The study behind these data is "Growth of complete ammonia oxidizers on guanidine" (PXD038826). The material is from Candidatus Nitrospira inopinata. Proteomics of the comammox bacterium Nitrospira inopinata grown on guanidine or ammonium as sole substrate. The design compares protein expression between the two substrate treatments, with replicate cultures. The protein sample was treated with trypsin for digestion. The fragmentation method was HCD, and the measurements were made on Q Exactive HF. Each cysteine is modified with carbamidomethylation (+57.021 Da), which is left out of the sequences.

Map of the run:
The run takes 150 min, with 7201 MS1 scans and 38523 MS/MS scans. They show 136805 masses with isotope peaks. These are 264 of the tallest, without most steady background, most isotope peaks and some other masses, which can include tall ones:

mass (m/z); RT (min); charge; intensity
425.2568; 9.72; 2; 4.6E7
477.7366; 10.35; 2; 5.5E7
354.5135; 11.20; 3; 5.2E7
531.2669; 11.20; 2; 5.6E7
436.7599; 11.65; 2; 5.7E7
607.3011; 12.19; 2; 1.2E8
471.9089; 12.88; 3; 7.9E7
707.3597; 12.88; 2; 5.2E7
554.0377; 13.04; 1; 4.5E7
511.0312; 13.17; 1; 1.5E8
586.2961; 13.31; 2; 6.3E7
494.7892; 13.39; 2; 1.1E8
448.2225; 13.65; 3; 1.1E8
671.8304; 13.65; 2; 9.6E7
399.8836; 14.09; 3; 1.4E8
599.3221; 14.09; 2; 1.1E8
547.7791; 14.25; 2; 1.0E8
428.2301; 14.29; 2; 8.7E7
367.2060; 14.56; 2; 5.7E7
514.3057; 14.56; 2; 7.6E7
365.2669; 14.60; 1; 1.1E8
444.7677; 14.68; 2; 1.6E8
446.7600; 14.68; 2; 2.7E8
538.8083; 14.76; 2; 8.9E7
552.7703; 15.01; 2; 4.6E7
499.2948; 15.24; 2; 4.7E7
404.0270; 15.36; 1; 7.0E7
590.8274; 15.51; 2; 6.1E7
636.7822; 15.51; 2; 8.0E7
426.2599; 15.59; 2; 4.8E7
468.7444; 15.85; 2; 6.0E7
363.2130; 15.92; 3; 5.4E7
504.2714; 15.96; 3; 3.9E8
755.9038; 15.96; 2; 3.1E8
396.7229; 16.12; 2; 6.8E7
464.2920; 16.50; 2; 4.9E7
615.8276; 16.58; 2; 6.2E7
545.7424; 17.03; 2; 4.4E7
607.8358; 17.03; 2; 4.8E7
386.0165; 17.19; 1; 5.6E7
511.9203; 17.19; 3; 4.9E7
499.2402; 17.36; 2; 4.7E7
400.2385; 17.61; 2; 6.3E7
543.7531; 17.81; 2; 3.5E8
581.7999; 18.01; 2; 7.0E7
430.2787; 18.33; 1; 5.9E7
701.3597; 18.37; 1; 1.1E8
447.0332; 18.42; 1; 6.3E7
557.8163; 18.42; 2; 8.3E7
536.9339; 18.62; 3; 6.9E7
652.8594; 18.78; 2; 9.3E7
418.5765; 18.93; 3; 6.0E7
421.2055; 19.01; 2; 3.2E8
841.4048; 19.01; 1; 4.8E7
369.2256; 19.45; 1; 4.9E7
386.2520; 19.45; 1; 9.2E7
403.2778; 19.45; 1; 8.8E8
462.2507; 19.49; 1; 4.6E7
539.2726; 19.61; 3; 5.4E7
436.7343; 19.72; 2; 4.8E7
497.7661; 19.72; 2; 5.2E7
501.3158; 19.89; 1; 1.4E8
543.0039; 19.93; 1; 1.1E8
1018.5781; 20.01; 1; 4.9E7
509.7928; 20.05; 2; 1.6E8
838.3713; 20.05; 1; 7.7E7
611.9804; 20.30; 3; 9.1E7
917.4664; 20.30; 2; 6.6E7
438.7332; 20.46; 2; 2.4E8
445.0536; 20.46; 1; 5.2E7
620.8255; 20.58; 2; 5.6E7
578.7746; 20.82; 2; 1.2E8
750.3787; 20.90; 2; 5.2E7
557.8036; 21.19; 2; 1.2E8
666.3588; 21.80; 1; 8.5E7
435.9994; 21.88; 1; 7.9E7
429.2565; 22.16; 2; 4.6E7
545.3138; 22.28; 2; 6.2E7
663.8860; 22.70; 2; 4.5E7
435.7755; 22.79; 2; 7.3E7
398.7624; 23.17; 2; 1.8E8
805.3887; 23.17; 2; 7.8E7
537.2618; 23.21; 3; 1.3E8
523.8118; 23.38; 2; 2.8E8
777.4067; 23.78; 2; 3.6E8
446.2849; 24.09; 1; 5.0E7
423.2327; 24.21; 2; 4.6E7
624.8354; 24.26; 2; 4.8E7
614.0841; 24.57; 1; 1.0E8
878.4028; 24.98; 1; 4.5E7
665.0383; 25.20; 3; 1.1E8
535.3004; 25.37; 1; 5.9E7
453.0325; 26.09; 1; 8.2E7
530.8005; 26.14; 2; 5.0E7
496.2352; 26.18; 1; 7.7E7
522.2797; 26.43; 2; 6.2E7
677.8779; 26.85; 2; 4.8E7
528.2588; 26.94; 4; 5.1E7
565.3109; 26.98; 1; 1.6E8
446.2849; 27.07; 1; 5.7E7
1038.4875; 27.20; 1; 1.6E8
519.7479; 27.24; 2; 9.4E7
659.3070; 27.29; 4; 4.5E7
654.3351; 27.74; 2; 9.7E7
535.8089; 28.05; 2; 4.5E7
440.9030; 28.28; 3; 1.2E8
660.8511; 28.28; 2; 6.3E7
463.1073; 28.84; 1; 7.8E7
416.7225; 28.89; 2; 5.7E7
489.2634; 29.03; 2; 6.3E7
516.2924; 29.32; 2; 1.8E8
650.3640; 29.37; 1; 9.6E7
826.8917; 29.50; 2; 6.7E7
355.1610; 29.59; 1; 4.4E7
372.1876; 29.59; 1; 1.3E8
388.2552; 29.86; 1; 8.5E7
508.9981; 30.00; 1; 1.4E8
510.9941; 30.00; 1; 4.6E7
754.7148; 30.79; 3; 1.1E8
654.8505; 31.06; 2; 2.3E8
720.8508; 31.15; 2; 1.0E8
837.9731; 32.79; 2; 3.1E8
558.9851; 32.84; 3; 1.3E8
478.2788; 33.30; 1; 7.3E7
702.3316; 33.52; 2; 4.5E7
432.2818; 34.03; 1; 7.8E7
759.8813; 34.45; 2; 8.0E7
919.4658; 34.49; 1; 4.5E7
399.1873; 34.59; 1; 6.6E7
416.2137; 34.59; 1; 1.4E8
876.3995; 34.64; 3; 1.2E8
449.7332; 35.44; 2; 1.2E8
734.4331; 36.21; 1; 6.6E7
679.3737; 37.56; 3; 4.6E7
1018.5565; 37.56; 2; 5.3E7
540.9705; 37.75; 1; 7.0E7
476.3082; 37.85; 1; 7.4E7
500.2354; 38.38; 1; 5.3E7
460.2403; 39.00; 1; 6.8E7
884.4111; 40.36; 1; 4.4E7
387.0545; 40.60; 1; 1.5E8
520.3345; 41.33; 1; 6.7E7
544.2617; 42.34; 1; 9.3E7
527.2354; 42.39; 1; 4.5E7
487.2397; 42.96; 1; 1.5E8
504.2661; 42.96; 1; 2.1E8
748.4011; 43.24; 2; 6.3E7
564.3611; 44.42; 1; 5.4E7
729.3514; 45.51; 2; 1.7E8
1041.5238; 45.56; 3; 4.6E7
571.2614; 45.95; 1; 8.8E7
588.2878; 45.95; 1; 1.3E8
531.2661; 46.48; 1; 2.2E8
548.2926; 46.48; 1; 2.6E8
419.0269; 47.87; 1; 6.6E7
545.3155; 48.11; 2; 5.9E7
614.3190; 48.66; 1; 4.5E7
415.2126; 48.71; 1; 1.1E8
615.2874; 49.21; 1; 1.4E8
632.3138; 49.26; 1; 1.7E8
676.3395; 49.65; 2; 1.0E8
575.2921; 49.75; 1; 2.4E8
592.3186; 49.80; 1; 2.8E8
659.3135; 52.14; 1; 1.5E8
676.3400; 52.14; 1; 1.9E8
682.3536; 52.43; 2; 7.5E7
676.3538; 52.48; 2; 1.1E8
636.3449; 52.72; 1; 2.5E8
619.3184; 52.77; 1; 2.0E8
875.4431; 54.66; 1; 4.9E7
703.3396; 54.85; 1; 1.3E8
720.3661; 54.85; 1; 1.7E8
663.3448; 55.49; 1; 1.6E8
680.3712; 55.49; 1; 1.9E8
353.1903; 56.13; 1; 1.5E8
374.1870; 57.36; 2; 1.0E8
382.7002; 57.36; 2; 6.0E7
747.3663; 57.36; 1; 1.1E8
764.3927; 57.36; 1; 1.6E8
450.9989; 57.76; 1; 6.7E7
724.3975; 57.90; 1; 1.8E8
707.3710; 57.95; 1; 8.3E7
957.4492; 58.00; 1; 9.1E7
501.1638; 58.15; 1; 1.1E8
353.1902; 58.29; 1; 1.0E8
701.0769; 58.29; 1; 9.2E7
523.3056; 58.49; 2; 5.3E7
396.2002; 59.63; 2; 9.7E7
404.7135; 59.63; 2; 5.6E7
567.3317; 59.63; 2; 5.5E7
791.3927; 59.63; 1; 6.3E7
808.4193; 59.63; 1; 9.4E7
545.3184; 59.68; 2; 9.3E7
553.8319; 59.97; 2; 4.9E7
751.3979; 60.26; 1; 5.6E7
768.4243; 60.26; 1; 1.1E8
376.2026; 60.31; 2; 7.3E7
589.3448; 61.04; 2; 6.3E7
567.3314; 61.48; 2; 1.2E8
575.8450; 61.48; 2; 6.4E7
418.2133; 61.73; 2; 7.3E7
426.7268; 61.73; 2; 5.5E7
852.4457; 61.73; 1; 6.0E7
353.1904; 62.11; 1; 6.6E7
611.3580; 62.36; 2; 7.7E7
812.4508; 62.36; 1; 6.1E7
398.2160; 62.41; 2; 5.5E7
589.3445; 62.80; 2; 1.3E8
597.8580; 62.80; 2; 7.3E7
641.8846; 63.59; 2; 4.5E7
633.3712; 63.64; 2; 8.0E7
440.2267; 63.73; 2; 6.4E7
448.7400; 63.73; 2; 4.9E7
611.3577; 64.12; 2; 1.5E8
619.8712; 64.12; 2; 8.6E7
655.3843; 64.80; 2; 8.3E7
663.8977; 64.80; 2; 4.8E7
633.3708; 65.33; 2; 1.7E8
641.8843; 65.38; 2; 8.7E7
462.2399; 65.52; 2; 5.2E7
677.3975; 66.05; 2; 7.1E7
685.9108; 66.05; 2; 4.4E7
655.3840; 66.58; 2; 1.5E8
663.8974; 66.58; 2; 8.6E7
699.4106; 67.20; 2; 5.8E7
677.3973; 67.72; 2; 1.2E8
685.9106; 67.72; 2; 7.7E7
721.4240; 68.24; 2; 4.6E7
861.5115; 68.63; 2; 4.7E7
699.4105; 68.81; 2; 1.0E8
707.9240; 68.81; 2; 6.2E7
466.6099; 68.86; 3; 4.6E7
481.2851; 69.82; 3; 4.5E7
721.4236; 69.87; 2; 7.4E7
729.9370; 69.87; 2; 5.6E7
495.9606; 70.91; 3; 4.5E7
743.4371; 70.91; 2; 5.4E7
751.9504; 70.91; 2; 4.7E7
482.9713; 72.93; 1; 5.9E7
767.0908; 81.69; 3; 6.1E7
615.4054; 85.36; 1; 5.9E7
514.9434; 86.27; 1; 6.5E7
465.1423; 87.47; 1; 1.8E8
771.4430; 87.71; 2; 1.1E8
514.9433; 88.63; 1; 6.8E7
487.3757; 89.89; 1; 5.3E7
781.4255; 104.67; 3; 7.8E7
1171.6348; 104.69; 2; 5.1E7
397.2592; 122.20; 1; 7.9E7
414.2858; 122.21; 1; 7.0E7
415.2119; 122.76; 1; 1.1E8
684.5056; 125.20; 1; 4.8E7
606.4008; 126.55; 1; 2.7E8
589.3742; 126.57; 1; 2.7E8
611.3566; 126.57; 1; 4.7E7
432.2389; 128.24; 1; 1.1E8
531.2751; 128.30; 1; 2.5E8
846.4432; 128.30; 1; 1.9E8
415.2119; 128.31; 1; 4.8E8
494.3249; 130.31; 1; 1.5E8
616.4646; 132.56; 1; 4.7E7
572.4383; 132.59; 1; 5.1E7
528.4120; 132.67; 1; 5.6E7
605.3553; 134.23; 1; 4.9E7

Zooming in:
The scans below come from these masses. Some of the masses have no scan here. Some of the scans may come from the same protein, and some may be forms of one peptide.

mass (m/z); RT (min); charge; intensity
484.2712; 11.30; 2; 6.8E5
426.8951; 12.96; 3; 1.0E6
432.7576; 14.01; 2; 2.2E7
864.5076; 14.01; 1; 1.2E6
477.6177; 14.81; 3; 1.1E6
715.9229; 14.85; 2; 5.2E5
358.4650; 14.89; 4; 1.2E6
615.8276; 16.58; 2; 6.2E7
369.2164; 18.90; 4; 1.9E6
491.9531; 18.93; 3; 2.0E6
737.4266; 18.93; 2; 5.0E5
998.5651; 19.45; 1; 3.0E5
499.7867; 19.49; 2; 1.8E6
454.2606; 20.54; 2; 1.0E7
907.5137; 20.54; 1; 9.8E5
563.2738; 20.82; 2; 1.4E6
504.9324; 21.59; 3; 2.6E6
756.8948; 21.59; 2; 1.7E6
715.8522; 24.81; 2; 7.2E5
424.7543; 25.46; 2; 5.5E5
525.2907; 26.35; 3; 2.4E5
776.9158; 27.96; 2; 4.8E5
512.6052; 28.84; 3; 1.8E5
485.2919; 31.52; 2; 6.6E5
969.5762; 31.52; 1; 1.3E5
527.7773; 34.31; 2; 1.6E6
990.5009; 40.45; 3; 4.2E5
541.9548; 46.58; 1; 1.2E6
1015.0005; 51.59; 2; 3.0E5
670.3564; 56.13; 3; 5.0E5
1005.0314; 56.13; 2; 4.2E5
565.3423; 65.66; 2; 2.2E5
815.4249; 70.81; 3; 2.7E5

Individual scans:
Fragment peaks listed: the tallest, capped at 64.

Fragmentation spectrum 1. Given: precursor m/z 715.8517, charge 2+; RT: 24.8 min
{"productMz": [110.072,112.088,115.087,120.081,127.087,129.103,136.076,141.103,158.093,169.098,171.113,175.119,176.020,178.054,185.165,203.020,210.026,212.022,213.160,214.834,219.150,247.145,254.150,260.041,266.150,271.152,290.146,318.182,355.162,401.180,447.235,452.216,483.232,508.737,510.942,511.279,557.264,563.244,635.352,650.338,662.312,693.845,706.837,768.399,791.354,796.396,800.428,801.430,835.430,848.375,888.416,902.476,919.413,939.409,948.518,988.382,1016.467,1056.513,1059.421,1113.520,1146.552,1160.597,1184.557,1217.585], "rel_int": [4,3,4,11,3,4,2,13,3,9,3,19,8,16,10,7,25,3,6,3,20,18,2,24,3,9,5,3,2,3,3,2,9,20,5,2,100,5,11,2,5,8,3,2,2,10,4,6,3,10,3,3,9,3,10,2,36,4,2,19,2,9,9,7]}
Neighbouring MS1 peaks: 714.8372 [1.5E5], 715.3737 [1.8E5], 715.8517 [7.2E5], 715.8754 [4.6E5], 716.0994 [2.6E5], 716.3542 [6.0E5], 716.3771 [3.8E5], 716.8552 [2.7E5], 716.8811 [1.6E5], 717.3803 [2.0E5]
Sequence: FVAPPAGEVGSEDR
Confidence: 0.99
Runners-up: none
Fragment assignments:
imm(R-NH3): 112.088
imm(F): 120.081
int AP-CO: 141.103
y1-NH3: 158.093
int AP: 169.098
int VA: 171.113
y1: 175.119
a2: 219.150
b2: 247.145
int APP: 266.150
y2: 290.146
b3: 318.182
int PAGE: 355.162
y3-H2O: 401.180
int PPAGE: 452.216
y10²⁺: 508.737
y11²⁺: 557.264
y5: 563.244
y6: 662.312
y7: 791.354
y8: 848.375
y9: 919.413
y10: 1016.467
y11: 1113.520
y12: 1184.557

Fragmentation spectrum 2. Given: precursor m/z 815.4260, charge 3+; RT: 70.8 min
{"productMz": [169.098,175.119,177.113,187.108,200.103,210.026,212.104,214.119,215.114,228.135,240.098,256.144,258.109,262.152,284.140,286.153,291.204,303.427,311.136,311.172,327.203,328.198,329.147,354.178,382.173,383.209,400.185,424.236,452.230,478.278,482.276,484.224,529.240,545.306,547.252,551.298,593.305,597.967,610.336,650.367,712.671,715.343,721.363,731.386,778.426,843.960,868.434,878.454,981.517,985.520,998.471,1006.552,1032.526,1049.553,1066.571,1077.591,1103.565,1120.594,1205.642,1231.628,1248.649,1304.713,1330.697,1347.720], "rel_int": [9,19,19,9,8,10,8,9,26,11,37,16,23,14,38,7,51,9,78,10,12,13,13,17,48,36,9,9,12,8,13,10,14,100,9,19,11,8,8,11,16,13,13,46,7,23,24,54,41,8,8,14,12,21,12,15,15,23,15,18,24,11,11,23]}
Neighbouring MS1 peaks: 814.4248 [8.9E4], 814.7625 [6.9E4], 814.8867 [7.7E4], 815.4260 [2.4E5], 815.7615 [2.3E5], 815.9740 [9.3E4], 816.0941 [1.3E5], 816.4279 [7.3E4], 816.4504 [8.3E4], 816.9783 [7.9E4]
Sequence: EQAAFPAPWVVQAK(+43.01)FWPSVSR
Confidence: 0.90
Runners-up: none
Fragment assignments:
int PA: 169.098
y1: 175.119
int SV: 187.108
int QA: 200.103
int VQ: 228.135
b2-H2O: 240.098
int PW-CO: 256.144
b2: 258.109
y2: 262.152
int PW: 284.140
int WV: 286.153
b3-H2O: 311.136
int VVQ: 327.203
b3: 329.147
b4-H2O: 382.173
int PWV: 383.209
b4: 400.185
int PAPW: 452.230
int PWVV: 482.276
b5-H2O: 529.240
y5: 545.306
b5: 547.252
int PAPWV: 551.298
int PWVVQ: 610.336
int PAPWVV: 650.367
b7: 715.343
y6: 731.386
y7: 878.454
b9: 998.471
y8-NH3: 1032.526
y8: 1049.553
y9-NH3: 1103.565
y9: 1120.594
y10-NH3: 1231.628
y10: 1248.649
y11-NH3: 1330.697
y11: 1347.720

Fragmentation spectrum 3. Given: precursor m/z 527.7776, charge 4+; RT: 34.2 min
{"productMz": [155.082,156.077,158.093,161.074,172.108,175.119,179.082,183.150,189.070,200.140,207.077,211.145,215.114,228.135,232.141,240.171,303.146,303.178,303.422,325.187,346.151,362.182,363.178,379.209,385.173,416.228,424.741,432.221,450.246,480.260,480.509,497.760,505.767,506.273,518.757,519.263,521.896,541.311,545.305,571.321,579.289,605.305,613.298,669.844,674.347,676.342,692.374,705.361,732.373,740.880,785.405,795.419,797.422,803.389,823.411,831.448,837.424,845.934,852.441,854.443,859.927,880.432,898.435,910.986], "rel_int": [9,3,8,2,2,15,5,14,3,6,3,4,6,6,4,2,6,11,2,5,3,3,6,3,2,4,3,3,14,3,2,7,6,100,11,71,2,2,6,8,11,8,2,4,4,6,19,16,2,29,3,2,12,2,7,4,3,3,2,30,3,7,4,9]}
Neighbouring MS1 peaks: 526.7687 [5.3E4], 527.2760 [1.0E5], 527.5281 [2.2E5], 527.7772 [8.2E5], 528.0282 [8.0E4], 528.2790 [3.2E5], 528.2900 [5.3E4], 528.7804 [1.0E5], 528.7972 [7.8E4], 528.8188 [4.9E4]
Sequence: MGPINLAAIREHEELEQR with an M+2 precursor
Confidence: 0.99
Runners-up: none
Fragment assignments:
y1-NH3: 158.093
a2: 161.074
y1: 175.119
b2: 189.070
y2: 303.178
int PIN: 325.187
y3: 432.221
y16⁴⁺: 480.260
y16⁴⁺ M+1: 480.509
y4: 545.305
y9²⁺: 613.298
y10²⁺: 669.844
y5: 674.347
y11²⁺: 705.361
y12-NH3²⁺: 732.373
y12²⁺: 740.880
y13²⁺: 797.422
y6: 803.389
y14-NH3²⁺: 845.934
y14²⁺: 854.443
y15²⁺: 910.986

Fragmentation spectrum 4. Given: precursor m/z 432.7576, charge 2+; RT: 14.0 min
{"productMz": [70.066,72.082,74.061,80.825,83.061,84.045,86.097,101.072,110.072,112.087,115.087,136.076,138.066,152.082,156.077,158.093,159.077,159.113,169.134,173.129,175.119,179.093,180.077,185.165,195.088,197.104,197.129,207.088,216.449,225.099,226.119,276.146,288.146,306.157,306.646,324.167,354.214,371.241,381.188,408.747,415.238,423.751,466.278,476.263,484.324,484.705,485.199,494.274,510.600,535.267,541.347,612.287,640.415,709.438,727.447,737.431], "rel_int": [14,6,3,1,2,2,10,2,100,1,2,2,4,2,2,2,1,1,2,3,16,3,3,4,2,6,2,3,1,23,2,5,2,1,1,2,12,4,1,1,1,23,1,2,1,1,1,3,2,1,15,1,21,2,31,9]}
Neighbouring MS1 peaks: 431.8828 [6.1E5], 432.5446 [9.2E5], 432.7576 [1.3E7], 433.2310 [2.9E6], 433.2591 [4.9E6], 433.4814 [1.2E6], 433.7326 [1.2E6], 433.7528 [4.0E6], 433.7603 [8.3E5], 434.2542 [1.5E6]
Sequence: HSVGLPVR
Confidence: 0.99
Runners-up: none
Fragment assignments:
imm(P): 70.066
imm(V): 72.082
imm(L/I): 86.097
imm(H): 110.072
imm(R-NH3): 112.087
y1-NH3: 158.093
int PV-CO: 169.134
y1: 175.119
a2: 197.104
int PV: 197.129
b2-H2O: 207.088
b2: 225.099
b3-H2O: 306.157
b3: 324.167
y3-NH3: 354.214
y3: 371.241
b4: 381.188
precursor-H2O²⁺: 423.751
a5: 466.278
b5-H2O: 476.263
y4: 484.324
b5: 494.274
y5: 541.347
y6: 640.415
y7-H2O: 709.438
y7: 727.447

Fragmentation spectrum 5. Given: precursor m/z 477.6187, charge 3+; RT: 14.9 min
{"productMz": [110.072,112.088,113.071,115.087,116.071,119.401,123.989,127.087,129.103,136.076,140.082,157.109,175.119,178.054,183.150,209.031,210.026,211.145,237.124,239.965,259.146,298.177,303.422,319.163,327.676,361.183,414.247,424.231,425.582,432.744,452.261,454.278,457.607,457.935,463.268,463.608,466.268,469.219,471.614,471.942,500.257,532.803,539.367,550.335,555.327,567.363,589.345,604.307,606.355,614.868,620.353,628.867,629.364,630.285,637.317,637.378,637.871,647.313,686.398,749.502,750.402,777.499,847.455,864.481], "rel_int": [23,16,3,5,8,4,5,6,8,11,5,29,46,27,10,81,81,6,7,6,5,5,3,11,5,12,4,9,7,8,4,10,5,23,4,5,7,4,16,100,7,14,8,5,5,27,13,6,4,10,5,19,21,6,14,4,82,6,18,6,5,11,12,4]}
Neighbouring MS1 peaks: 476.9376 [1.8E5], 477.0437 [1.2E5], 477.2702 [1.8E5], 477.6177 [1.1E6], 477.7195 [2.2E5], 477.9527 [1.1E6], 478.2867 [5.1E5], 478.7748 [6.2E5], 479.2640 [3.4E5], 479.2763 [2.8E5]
Sequence: RPLSLPLHRGER
Confidence: 0.99
Runners-up: none
Fragment assignments:
imm(H): 110.072
imm(R-NH3): 112.088
y1-H2O: 157.109
y1: 175.119
int PL-CO: 183.150
int PL: 211.145
y4²⁺: 259.146
int PLS: 298.177
y5-NH3²⁺: 319.163
y5²⁺: 327.676
y3: 361.183
y7-NH3²⁺: 424.231
y11³⁺: 425.582
y7²⁺: 432.744
b4: 454.278
precursor-H2O³⁺: 471.614
precursor-NH3³⁺: 471.942
y4-NH3: 500.257
y9²⁺: 532.803
a5: 539.367
b5-NH3: 550.335
b5: 567.363
y10²⁺: 589.345
b11-NH3²⁺: 620.353
b11²⁺: 628.867
y11-NH3²⁺: 629.364
y5-NH3: 637.317
y11²⁺: 637.871
a7: 749.502
y6-NH3: 750.402
b7: 777.499
y7-NH3: 847.455
y7: 864.481

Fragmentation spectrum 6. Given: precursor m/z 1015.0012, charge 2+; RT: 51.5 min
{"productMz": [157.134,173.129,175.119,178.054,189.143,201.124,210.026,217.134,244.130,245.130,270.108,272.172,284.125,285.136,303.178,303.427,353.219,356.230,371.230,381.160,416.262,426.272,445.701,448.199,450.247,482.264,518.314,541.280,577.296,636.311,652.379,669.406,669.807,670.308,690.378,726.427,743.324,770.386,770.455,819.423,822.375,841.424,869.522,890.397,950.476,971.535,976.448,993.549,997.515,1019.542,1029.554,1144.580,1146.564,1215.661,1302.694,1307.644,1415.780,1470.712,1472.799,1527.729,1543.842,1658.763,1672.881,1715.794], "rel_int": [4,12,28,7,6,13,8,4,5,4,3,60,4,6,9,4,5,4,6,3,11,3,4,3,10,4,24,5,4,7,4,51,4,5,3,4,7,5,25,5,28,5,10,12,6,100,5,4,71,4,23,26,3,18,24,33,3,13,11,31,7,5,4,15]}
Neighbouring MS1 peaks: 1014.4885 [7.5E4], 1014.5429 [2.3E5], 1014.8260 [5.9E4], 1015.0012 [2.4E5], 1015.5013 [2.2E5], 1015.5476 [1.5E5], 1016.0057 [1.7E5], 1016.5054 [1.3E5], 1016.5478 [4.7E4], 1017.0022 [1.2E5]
Sequence: SLIGMGYYDCVTPGVIQR
Confidence: 0.99
Runners-up: none
Fragment assignments:
a2: 173.129
y1: 175.119
b2: 201.124
y2: 303.178
b4-H2O: 353.219
b4: 371.230
y3: 416.262
b6-H2O: 541.280
y6-NH3: 652.379
y6: 669.406
y7: 770.455
y8: 869.522
y9: 1029.554
y10: 1144.580
y11: 1307.644
y12: 1470.712
y13: 1527.729
y14: 1658.763
y15: 1715.794

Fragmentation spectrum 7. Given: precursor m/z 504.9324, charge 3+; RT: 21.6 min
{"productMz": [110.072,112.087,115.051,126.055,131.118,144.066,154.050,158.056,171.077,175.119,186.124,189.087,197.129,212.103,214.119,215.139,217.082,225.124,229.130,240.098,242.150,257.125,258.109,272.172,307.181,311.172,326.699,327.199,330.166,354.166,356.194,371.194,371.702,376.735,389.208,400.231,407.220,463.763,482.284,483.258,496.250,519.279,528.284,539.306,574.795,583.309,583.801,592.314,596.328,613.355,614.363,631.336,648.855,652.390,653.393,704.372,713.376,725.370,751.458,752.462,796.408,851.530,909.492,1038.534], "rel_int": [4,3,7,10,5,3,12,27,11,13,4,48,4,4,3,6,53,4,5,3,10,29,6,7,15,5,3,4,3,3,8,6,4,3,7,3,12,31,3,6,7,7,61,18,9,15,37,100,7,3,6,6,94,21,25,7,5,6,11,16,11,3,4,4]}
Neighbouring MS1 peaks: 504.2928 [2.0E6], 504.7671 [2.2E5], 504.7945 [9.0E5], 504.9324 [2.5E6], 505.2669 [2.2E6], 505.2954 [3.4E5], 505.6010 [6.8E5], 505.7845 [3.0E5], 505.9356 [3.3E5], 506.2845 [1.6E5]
Sequence: SEIQEIAEGRQPR
Confidence: 0.99
Runners-up: none
Fragment assignments:
imm(R-NH3): 112.087
y1: 175.119
a2: 189.087
b2: 217.082
int QE-H2O: 240.098
int IQ: 242.150
int QE: 258.109
y2: 272.172
y5²⁺: 307.181
b3: 330.166
int EIQ: 371.194
y6²⁺: 371.702
y3: 400.231
y7²⁺: 407.220
y8²⁺: 463.763
y9-H2O²⁺: 519.279
y9²⁺: 528.284
y4-NH3: 539.306
y10-H2O²⁺: 583.309
y10-NH3²⁺: 583.801
y10²⁺: 592.314
y5-NH3: 596.328
y5: 613.355
y11²⁺: 648.855
y12-H2O²⁺: 704.372
y12²⁺: 713.376
y6-NH3: 725.370
y7-NH3: 796.408
y8-NH3: 909.492
y9-NH3: 1038.534

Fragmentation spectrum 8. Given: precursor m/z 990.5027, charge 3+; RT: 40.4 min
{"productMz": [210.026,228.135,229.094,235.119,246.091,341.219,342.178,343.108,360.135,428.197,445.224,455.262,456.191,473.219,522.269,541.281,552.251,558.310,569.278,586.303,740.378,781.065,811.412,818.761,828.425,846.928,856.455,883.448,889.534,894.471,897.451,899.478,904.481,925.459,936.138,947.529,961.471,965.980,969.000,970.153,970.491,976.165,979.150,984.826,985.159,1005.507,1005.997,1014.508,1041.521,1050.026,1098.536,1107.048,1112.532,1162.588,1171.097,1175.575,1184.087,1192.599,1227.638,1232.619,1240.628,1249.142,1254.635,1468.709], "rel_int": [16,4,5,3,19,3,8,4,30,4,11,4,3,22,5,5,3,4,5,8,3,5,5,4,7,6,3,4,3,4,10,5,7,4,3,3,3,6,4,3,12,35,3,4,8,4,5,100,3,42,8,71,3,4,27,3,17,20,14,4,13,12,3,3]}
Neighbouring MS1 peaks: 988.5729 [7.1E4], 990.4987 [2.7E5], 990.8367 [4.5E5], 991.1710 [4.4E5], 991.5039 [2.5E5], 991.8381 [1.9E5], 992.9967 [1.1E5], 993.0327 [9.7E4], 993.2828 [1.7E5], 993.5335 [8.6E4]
Sequence: MNNLLK(+43.01)NAPHTATAVAATEWNRPYSR
Confidence: 0.40
Runners-up: none
Fragment assignments:
int NL: 228.135
int NN: 229.094
int PH: 235.119
b2: 246.091
int NLL: 341.219
int NNL: 342.178
b3-NH3: 343.108
b3: 360.135
a4: 445.224
int NNLL: 455.262
b4-NH3: 456.191
b4: 473.219
y4: 522.269
a5: 558.310
b5-NH3: 569.278
b5: 586.303
b6-NH3: 740.378
y14²⁺: 811.412
y15²⁺: 846.928
y16²⁺: 897.451
b8-NH3: 925.459
y7-NH3: 961.471
y17²⁺: 965.980
precursor-NH3³⁺: 984.826
precursor-NH3³⁺ M+1: 985.159
y18-H2O²⁺: 1005.507
y18-NH3²⁺: 1005.997
y18²⁺: 1014.508
y19-NH3²⁺: 1041.521
y19²⁺: 1050.026
y20-NH3²⁺: 1098.536
y20²⁺: 1107.048
y21-NH3²⁺: 1184.087
y21²⁺: 1192.599
y22-NH3²⁺: 1240.628
y22²⁺: 1249.142

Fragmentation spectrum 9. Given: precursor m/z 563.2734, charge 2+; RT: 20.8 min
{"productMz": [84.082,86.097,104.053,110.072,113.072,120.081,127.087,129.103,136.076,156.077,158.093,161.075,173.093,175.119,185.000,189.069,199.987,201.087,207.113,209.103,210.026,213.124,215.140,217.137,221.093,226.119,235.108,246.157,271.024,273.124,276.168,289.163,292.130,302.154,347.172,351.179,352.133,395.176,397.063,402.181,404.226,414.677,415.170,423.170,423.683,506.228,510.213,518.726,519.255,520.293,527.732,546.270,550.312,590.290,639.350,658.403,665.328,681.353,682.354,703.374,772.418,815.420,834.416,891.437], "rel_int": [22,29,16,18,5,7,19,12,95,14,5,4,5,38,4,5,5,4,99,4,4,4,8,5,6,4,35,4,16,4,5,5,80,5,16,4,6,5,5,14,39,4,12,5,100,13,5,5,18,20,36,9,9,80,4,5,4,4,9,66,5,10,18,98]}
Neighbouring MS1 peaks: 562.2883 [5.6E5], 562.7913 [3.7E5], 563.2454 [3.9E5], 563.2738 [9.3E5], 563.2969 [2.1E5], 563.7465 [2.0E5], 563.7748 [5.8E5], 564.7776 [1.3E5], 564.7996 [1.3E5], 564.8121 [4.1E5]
Sequence: AYGMIADQTR
Confidence: 0.99
Runners-up: none
Fragment assignments:
imm(L/I): 86.097
imm(M): 104.053
imm(Y): 136.076
y1-NH3: 158.093
int GM-CO: 161.075
y1: 175.119
int GM: 189.069
a2: 207.113
int YG: 221.093
b2: 235.108
y2: 276.168
b3: 292.130
int GMI: 302.154
int YGM: 352.133
a4: 395.176
y3: 404.226
b4: 423.170
y4: 519.255
y5: 590.290
y6: 703.374
y7: 834.416
y8: 891.437

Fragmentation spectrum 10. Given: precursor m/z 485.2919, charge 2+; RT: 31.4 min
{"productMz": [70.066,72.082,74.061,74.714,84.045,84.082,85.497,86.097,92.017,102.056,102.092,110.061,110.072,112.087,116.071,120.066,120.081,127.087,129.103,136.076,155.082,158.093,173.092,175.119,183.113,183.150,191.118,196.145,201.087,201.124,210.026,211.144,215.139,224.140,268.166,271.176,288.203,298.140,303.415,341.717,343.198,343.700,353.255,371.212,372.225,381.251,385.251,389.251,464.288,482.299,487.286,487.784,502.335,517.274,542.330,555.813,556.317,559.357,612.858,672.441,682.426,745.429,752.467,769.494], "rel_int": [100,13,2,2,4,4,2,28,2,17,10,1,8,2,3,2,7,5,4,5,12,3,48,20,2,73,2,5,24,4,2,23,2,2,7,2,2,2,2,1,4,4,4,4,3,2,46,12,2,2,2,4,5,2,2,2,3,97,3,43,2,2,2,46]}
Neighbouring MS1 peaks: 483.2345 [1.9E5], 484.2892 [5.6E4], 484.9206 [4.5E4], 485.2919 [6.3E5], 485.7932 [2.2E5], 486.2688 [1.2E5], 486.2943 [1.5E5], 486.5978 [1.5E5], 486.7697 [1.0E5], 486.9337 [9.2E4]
Sequence: AEPLGITIR
Confidence: 0.99
Runners-up: none
Fragment assignments:
imm(P): 70.066
imm(T): 74.061
imm(E-H2O): 84.045
imm(L/I): 86.097
imm(E): 102.056
imm(R-NH3): 112.087
y1-NH3: 158.093
a2: 173.092
y1: 175.119
int PL-CO: 183.150
b2: 201.087
int PL: 211.144
int IT: 215.139
int PLG: 268.166
y2-NH3: 271.176
y2: 288.203
b3: 298.140
y3-NH3: 372.225
int PLGI: 381.251
y7²⁺: 385.251
y3: 389.251
int PLGIT: 482.299
y4: 502.335
y5-NH3: 542.330
y5: 559.357
y6: 672.441
y7-NH3: 752.467
y7: 769.494

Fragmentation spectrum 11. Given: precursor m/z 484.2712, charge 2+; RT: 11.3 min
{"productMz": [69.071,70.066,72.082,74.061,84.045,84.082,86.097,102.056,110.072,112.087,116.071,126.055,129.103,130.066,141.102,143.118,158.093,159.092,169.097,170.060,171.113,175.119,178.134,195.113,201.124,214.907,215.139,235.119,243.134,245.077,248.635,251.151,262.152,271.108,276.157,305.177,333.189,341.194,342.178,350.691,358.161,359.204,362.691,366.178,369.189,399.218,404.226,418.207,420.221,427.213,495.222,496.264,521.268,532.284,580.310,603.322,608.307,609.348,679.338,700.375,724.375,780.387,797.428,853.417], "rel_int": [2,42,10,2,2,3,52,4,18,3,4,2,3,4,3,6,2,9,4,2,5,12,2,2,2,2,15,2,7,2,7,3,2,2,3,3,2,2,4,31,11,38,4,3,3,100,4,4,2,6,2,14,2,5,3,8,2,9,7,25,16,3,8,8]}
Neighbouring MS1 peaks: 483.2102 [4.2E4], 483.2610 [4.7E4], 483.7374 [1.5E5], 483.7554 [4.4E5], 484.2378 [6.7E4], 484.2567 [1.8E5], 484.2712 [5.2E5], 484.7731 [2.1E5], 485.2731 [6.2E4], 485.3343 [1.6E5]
Sequence: VAPPAQATGR
Confidence: 0.99
Runners-up: none
Fragment assignments:
imm(P): 70.066
imm(V): 72.082
imm(T): 74.061
imm(Q-NH3): 84.045
imm(R-NH3): 112.087
int AP-CO: 141.102
a2: 143.118
y1-NH3: 158.093
int AP: 169.097
b2: 171.113
y1: 175.119
int PP: 195.113
y3: 333.189
y7-NH3²⁺: 342.178
y7²⁺: 350.691
y8²⁺: 399.218
y4: 404.226
y5: 532.284
y6: 603.322
y7: 700.375
y8: 797.428

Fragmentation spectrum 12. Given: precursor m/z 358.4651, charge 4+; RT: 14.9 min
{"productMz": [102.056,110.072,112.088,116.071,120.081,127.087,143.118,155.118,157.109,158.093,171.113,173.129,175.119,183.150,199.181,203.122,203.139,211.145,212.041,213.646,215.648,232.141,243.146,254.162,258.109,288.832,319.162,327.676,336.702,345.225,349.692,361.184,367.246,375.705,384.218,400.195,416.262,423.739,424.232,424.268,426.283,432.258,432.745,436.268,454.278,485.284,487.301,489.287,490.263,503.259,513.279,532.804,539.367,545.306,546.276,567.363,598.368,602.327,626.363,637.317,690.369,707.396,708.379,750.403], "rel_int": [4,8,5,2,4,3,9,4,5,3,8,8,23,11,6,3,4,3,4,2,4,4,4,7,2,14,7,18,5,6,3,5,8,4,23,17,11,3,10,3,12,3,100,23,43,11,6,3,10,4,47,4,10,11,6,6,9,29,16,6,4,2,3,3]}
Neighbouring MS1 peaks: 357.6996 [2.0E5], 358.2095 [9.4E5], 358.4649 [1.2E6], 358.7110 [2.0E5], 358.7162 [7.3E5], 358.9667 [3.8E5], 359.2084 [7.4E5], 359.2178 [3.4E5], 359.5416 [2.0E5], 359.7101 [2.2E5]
Same neutral mass as scan 5, in a different charge state and at about the same time. Shared peaks include that scan's b4, b5, y1, y3, y5²⁺, y7²⁺ and y9²⁺.
Sequence: RPLSLPLHRGER
Confidence: 0.99
Runners-up: none
Fragment assignments:
imm(E): 102.056
imm(H): 110.072
imm(R-NH3): 112.088
y1-H2O: 157.109
y1-NH3: 158.093
y1: 175.119
int PL-CO: 183.150
int PL: 211.145
b2: 254.162
y7³⁺: 288.832
y5-NH3²⁺: 319.162
y5²⁺: 327.676
y3: 361.184
b3: 367.246
y6-NH3²⁺: 375.705
y6²⁺: 384.218
y7-H2O²⁺: 423.739
y7-NH3²⁺: 424.232
a4: 426.283
y7²⁺: 432.745
b4-H2O: 436.268
b4: 454.278
y8²⁺: 489.287
y9²⁺: 532.804
a5: 539.367
b5: 567.363
y5-NH3: 637.317
int PLHRGE: 690.369
y6-NH3: 750.403

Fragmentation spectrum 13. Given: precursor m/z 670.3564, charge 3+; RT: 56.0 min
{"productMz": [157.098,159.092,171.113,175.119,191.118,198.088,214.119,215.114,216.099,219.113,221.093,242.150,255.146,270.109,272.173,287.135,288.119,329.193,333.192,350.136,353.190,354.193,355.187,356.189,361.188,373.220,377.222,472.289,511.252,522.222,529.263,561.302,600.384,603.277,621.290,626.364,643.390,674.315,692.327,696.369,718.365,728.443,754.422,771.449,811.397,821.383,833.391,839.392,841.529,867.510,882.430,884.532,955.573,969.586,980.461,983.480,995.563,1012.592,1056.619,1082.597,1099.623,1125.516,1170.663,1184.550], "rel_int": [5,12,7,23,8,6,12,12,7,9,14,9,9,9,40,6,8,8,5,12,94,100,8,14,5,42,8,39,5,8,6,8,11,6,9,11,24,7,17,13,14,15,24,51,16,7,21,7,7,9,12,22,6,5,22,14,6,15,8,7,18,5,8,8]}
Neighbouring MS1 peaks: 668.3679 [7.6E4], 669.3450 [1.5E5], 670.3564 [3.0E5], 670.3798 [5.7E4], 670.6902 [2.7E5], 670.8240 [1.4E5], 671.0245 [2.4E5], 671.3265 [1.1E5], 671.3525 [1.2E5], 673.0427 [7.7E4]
Sequence: YGETAVAFASGAIQK(+43.01)VTPR
Confidence: 0.90
Runners-up: none
Fragment assignments:
int AV: 171.113
y1: 175.119
int AF-CO: 191.118
int ASG-H2O: 198.088
int ASG: 216.099
int AF: 219.113
b2: 221.093
int IQ: 242.150
y2-NH3: 255.146
int GET-H2O: 270.109
y2: 272.173
int ASGA: 287.135
int GET: 288.119
b3: 350.136
y3: 373.220
y6-H2O²⁺: 377.222
y4: 472.289
b5: 522.222
b6-H2O: 603.277
b6: 621.290
y5-NH3: 626.364
y5: 643.390
b7-H2O: 674.315
b7: 692.327
y6-NH3: 754.422
y6: 771.449
a8: 811.397
b8-H2O: 821.383
b8: 839.392
y7-NH3: 867.510
y7: 884.532
y8: 955.573
y9-NH3: 995.563
y9: 1012.592
y10-NH3: 1082.597
y10: 1099.623
b12: 1125.516
y11: 1170.663

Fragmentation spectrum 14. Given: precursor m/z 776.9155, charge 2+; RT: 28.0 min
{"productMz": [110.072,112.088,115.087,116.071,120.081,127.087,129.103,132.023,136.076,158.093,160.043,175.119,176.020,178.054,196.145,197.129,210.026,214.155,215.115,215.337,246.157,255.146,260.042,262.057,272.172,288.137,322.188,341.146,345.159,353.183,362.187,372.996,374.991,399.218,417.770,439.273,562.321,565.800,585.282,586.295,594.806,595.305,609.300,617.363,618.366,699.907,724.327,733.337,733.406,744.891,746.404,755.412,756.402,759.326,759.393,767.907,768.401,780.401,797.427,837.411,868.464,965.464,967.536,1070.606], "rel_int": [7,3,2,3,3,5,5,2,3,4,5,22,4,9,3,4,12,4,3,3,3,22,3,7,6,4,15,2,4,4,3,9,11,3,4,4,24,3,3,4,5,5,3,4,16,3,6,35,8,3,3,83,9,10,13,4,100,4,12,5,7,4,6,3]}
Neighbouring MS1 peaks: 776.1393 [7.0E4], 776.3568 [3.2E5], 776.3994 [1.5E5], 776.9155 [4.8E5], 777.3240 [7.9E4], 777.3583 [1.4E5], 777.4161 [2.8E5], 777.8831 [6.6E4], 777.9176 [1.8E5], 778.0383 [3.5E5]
Sequence: (+43.01)-SALDRVAPPAQATGR
Confidence: 0.30
Runners-up: none
Fragment assignments:
imm(R-NH3): 112.088
y1-NH3: 158.093
y1: 175.119
y2-NH3: 215.115
y8²⁺: 399.218
y11²⁺: 562.321
b5: 586.295
b7: 756.402
precursor-H2O²⁺: 767.907
precursor-NH3²⁺: 768.401
y8-NH3: 780.401
y8: 797.427
y9: 868.464
y10: 967.536

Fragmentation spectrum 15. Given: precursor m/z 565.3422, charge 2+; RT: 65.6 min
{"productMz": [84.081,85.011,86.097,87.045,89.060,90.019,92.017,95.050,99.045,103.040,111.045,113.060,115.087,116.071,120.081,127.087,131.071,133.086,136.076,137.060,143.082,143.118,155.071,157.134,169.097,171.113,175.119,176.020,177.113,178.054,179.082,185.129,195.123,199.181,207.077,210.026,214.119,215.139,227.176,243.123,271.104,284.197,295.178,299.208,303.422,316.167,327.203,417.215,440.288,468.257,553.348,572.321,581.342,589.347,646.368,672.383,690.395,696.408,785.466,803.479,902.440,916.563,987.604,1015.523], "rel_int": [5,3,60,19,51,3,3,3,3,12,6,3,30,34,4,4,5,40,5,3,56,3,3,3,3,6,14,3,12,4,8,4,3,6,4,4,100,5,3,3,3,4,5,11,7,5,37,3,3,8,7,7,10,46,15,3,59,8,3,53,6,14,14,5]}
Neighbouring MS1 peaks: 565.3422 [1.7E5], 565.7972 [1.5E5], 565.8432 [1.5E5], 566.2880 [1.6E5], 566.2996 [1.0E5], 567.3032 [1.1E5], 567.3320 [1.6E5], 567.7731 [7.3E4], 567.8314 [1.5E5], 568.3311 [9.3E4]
Sequence: (+43.01)-VALITPAFVR
Confidence: 0.90
Runners-up: none
Fragment assignments:
imm(L/I): 86.097
a1: 115.087
imm(F): 120.081
b1: 143.082
int AL-CO: 157.134
int PA: 169.097
y1: 175.119
int AL: 185.129
int LI-CO: 199.181
b2: 214.119
int IT: 215.139
int LI: 227.176
y5²⁺: 295.178
a3: 299.208
int PAF: 316.167
b3: 327.203
int TPAF: 417.215
b4: 440.288
y5-NH3: 572.321
y5: 589.347
y6-H2O: 672.383
y6: 690.395
y7-H2O: 785.466
y7: 803.479
y8: 916.563
y9: 987.604

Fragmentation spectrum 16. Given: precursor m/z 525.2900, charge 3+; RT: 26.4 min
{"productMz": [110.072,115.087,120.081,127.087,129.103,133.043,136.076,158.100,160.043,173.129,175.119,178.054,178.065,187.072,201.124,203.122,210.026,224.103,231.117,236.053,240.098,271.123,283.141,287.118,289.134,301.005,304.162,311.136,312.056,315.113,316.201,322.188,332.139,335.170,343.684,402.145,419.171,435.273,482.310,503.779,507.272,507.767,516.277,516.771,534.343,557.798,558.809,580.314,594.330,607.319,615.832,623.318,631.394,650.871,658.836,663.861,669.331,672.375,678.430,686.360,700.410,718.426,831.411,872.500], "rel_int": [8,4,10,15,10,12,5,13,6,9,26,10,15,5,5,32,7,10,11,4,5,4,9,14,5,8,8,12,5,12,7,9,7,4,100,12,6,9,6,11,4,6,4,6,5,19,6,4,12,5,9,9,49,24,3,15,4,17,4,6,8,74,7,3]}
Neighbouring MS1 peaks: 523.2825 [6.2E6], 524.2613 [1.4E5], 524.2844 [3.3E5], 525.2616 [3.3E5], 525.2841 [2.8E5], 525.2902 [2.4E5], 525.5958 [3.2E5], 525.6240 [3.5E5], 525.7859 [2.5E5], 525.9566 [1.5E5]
Sequence: MVIATALERDK(+43.01)QR
Confidence: 0.50
Runners-up: (+43.01)-MVIATALERDKQR - 0.20
Fragment assignments, taking the likeliest candidate:
y1: 175.119
a2: 203.122
b2: 231.117
y9²⁺: 580.314
y10-NH3²⁺: 607.319
y10²⁺: 615.832
y11-NH3²⁺: 663.861
y11²⁺: 672.375
b7: 700.410

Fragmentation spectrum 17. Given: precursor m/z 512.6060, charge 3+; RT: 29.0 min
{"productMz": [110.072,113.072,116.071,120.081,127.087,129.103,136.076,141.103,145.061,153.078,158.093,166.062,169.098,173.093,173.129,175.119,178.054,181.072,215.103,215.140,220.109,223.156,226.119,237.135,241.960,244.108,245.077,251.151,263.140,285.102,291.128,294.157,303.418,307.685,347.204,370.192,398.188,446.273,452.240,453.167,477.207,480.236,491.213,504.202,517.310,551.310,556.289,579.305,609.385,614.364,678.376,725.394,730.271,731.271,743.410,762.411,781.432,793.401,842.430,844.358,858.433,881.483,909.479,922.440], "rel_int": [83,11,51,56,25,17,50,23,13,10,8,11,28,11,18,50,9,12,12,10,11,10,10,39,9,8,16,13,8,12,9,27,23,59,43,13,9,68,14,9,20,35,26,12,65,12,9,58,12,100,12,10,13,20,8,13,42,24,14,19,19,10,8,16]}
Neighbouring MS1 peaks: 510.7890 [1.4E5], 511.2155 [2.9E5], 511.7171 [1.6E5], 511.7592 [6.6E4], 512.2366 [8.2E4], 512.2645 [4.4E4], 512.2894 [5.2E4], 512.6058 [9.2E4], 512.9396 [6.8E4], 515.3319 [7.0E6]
Sequence: VHGWVVDEPAVATR
Confidence: 0.99
Runners-up: none
Fragment assignments:
imm(H): 110.072
int PA-CO: 141.103
y1-NH3: 158.093
int PA: 169.098
int AT: 173.093
y1: 175.119
int VD: 215.103
b2: 237.135
int GW: 244.108
int DE: 245.077
b3: 294.157
y6²⁺: 307.685
y3: 347.204
y4: 446.273
a4: 452.240
b4: 480.236
y5: 517.310
a5: 551.310
b5: 579.305
y6: 614.364
b6: 678.376
y7-H2O: 725.394
y7: 743.410
b7: 793.401
y8: 858.433
b8: 922.440

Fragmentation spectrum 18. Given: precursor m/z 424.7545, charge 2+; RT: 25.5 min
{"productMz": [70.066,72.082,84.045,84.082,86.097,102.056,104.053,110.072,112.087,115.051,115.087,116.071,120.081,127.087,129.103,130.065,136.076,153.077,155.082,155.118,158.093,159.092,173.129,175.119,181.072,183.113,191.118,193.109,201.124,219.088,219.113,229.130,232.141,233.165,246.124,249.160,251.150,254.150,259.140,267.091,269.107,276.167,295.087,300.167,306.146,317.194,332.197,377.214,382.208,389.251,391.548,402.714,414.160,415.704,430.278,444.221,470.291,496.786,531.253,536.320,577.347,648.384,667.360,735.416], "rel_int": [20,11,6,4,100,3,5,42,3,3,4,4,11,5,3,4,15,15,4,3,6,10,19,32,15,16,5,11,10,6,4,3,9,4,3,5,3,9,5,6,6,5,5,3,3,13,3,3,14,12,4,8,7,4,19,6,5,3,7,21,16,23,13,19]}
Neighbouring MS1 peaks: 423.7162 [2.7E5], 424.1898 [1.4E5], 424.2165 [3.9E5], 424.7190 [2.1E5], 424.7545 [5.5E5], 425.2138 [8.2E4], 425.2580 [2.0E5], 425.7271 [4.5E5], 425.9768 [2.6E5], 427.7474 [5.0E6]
Sequence: LSAFIAAR
Confidence: 0.99
Runners-up: none
Fragment assignments:
imm(L/I): 86.097
imm(R-NH3): 112.087
imm(F): 120.081
y1-NH3: 158.093
a2: 173.129
y1: 175.119
b2-H2O: 183.113
int AF-CO: 191.118
b2: 201.124
int AF: 219.113
y2-NH3: 229.130
b3-H2O: 254.150
y3-NH3: 300.167
int SAF: 306.146
y3: 317.194
int AFI: 332.197
y4: 430.278
y5: 577.347
y6: 648.384
y7: 735.416

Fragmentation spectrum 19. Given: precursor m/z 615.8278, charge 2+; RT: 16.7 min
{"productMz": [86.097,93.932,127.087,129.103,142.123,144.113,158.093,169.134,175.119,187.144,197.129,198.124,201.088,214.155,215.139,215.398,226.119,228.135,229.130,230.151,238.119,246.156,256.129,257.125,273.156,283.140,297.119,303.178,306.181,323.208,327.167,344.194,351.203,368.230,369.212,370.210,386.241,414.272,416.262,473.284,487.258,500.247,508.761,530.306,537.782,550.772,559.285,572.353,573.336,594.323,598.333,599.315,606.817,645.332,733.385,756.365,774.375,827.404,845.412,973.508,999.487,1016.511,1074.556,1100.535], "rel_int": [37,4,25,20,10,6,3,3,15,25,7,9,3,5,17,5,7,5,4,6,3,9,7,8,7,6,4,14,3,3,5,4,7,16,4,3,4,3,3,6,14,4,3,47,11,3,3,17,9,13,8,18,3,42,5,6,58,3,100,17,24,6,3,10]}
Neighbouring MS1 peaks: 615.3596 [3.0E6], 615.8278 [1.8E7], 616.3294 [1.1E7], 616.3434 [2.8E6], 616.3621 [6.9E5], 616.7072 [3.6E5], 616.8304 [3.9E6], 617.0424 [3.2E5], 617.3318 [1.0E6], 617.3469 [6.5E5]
Sequence: QGQALTASEVAR
Confidence: 0.35
Runners-up: none
Fragment assignments:
imm(L/I): 86.097
a2: 158.093
y1: 175.119
y2-NH3: 229.130
y2: 246.156
b3-NH3: 297.119
b6: 599.315
precursor-H2O²⁺: 606.817
y7: 733.385

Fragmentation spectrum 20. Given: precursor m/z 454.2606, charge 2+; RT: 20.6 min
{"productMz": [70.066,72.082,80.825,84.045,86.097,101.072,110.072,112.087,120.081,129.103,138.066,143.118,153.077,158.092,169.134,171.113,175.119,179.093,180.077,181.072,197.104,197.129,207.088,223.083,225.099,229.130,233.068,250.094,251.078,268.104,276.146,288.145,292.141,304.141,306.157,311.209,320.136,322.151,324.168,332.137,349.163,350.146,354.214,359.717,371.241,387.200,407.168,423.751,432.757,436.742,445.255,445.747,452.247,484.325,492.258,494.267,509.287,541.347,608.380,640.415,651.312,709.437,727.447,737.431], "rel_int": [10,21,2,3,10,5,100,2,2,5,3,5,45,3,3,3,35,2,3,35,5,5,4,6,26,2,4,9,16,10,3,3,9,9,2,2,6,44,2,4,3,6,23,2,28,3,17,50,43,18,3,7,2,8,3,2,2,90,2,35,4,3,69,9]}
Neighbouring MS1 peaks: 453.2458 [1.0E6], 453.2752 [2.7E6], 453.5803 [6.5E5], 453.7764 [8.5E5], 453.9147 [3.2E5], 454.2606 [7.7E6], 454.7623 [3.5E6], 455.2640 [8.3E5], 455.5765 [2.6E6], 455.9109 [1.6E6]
Compared with scan 4, this peptide measures about 43.01 Da heavier. The peaks in common include that scan's y1, y3, y4, y5, y6 and y7. Shifted by that mass: scan 4's b2 to 268.104.
Sequence: (+43.01)-HSVGLPVR
Confidence: 0.90
Runners-up: none
Fragment assignments:
imm(P): 70.066
imm(V): 72.082
imm(L/I): 86.097
imm(H): 110.072
imm(R-NH3): 112.087
int GL-CO: 143.118
a1: 153.077
y1-NH3: 158.092
int PV-CO: 169.134
int GL: 171.113
y1: 175.119
b1: 181.072
int PV: 197.129
b2-H2O: 250.094
b2: 268.104
b3-H2O: 349.163
y3-NH3: 354.214
y3: 371.241
precursor-H2O²⁺: 445.255
precursor-NH3²⁺: 445.747
y4: 484.325
y5: 541.347
y6: 640.415
y7-H2O: 709.437
y7: 727.447

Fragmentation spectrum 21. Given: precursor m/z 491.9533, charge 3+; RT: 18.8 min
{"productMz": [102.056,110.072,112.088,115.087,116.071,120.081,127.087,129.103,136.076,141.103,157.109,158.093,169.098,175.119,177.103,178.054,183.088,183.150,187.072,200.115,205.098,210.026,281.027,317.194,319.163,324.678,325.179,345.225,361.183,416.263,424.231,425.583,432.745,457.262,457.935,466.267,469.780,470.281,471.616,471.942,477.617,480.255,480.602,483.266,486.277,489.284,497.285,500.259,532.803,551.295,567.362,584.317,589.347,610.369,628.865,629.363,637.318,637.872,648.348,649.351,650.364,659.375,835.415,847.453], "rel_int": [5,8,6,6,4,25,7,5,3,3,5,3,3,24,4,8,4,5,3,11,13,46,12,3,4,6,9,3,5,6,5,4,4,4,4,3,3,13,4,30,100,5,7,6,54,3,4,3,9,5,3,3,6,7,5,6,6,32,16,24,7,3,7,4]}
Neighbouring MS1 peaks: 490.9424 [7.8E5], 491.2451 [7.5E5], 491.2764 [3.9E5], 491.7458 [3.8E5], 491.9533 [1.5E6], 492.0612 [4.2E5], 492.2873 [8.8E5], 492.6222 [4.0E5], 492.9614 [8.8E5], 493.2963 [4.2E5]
Relative to scan 5, the neutral mass is about 43.00 Da heavier. Recurring here: that scan's y1, y3, y7²⁺, y9²⁺, y10²⁺, y11²⁺ and y11³⁺. Shifted by that mass, divided by the ion's charge: that scan's b4 to 497.285, b5 to 610.369, b11²⁺ to 650.364.
Sequence: (+43.01)-RPLSLPLHRGER
Confidence: 0.85
Runners-up: none
Fragment assignments:
imm(E): 102.056
imm(H): 110.072
imm(R-NH3): 112.088
y1-H2O: 157.109
y1-NH3: 158.093
y1: 175.119
b1: 200.115
y5-NH3²⁺: 319.163
y3: 361.183
y7-NH3²⁺: 424.231
y11³⁺: 425.583
y7²⁺: 432.745
b8-H2O²⁺: 470.281
b4-NH3: 480.255
precursor-NH3³⁺: 486.277
y8²⁺: 489.284
b4: 497.285
y4-NH3: 500.259
y9²⁺: 532.803
y10²⁺: 589.347
b5: 610.369
y11-H2O²⁺: 628.865
y11-NH3²⁺: 629.363
y5-NH3: 637.318
y11²⁺: 637.872
b11²⁺: 650.364
y7-NH3: 847.453

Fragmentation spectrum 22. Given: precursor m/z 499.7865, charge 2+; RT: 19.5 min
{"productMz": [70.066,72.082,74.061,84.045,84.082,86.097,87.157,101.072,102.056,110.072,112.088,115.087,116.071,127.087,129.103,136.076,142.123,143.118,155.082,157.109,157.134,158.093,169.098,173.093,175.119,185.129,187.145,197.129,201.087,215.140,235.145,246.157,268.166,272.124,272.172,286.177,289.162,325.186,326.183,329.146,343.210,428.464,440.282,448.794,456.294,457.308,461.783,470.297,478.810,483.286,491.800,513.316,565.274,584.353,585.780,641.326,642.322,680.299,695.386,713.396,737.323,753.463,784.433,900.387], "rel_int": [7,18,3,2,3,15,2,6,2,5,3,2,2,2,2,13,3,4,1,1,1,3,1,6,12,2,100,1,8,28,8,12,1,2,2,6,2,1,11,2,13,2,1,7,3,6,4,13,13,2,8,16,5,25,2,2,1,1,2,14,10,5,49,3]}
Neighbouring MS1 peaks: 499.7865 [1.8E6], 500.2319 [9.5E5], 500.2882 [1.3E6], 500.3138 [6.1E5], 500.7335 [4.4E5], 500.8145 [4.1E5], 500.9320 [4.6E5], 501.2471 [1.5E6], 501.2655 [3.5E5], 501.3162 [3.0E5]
Sequence: TIAEAGIPAR
Confidence: 0.99
Runners-up: none
Fragment assignments:
imm(P): 70.066
a1: 74.061
imm(E-H2O): 84.045
imm(L/I): 86.097
imm(E): 102.056
imm(R-NH3): 112.088
y1-H2O: 157.109
int IA-CO: 157.134
y1-NH3: 158.093
int PA: 169.098
int AE-CO: 173.093
y1: 175.119
int IA: 185.129
a2: 187.145
b2-H2O: 197.129
int AE: 201.087
b2: 215.140
y2: 246.157
b3-H2O: 268.166
int AEA: 272.124
b3: 286.177
y3-NH3: 326.183
int AEAG: 329.146
y3: 343.210
y4: 456.294
y5: 513.316
y6: 584.353
y7-H2O: 695.386
y7: 713.396
y8: 784.433
Looks chimeric with: VYGDFEGGR (2+, m/z 500.23): y3 289.162, y5 565.274, y6 680.299, y7 737.323, y8 900.387

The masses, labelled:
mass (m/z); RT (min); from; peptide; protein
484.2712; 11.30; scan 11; VAPPAQATGR; ddlB
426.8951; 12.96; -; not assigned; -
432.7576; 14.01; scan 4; HSVGLPVR; OmpA-like domain-containing protein (A0A0S4KRY6)
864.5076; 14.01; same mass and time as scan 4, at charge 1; HSVGLPVR; OmpA-like domain-containing protein (A0A0S4KRY6)
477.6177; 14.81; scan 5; RPLSLPLHRGER; gcvP
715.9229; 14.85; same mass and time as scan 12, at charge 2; RPLSLPLHRGER; gcvP
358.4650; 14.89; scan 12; RPLSLPLHRGER; gcvP
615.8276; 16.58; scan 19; QGQALTASEVAR (only a guess); smc, if the peptide is right
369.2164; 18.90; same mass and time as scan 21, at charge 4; (+43.01)-RPLSLPLHRGER; gcvP
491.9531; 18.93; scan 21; (+43.01)-RPLSLPLHRGER; gcvP
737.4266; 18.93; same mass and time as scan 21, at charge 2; (+43.01)-RPLSLPLHRGER; gcvP
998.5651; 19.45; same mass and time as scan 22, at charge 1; TIAEAGIPAR; nnr
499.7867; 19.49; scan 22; TIAEAGIPAR; nnr
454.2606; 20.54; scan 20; (+43.01)-HSVGLPVR; OmpA-like domain-containing protein (A0A0S4KRY6)
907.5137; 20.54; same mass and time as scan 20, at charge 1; (+43.01)-HSVGLPVR; OmpA-like domain-containing protein (A0A0S4KRY6)
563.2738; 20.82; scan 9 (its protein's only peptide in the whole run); AYGMIADQTR; CRISPR type III-associated protein domain-containing protein (A0A0S4KPU5) (rests on one peptide)
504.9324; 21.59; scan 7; SEIQEIAEGRQPR; gcvP
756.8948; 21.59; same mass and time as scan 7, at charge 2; SEIQEIAEGRQPR; gcvP
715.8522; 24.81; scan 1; FVAPPAGEVGSEDR; OmpA-like domain-containing protein (A0A0S4KRY6)
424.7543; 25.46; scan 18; LSAFIAAR; nnr
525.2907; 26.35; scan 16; MVIATALERDK(+43.01)QR (only a guess); smc, if the peptide is right
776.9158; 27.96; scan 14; (+43.01)-SALDRVAPPAQATGR (only a guess); ddlB, if the peptide is right
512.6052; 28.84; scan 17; VHGWVVDEPAVATR; smc
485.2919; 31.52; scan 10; AEPLGITIR; gcvP
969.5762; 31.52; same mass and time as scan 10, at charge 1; AEPLGITIR; gcvP
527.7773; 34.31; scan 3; MGPINLAAIREHEELEQR with an M+2 precursor; smc
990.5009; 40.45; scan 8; MNNLLK(+43.01)NAPHTATAVAATEWNRPYSR (only a guess); gcvP, if the peptide is right
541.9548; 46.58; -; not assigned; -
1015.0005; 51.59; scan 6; SLIGMGYYDCVTPGVIQR; gcvP
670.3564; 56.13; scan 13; YGETAVAFASGAIQK(+43.01)VTPR; OmpA-like domain-containing protein (A0A0S4KRY6)
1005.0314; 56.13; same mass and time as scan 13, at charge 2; YGETAVAFASGAIQK(+43.01)VTPR; OmpA-like domain-containing protein (A0A0S4KRY6)
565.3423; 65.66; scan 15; (+43.01)-VALITPAFVR; nnr
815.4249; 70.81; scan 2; EQAAFPAPWVVQAK(+43.01)FWPSVSR; gcvP

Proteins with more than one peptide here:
- Scans 1, 4, 13 and 20: 3 peptides of OmpA-like domain-containing protein (NITINOP_1105, A0A0S4KRY6, Candidatus Nitrospira). These scans cover residues 35-53, 153-166 and 213-220 of its 542 residues.
- Scans 2, 5, 6, 7, 10, 12 and 21: 5 peptides of Glycine dehydrogenase (decarboxylating) (gcvP, A0A0S4KNF6, Candidatus Nitrospira). These scans cover residues 53-64, 82-99, 192-200, 880-892 and 919-939 of its 961 residues. Scan 8 may belong here too.
- Scans 3 and 17: 2 peptides of Chromosome partition protein Smc (smc, A0A0S4KS12, Candidatus Nitrospira). These scans cover residues 560-573 and 1019-1036 of its 1229 residues. Scans 16 and 19 may belong here too.
- Scans 15, 18 and 22: 3 peptides of Bifunctional NAD(P)H-hydrate repair enzyme (nnr, A0A0S4KP27, Candidatus Nitrospira). These scans cover residues 35-44, 245-254 and 340-347 of its 536 residues.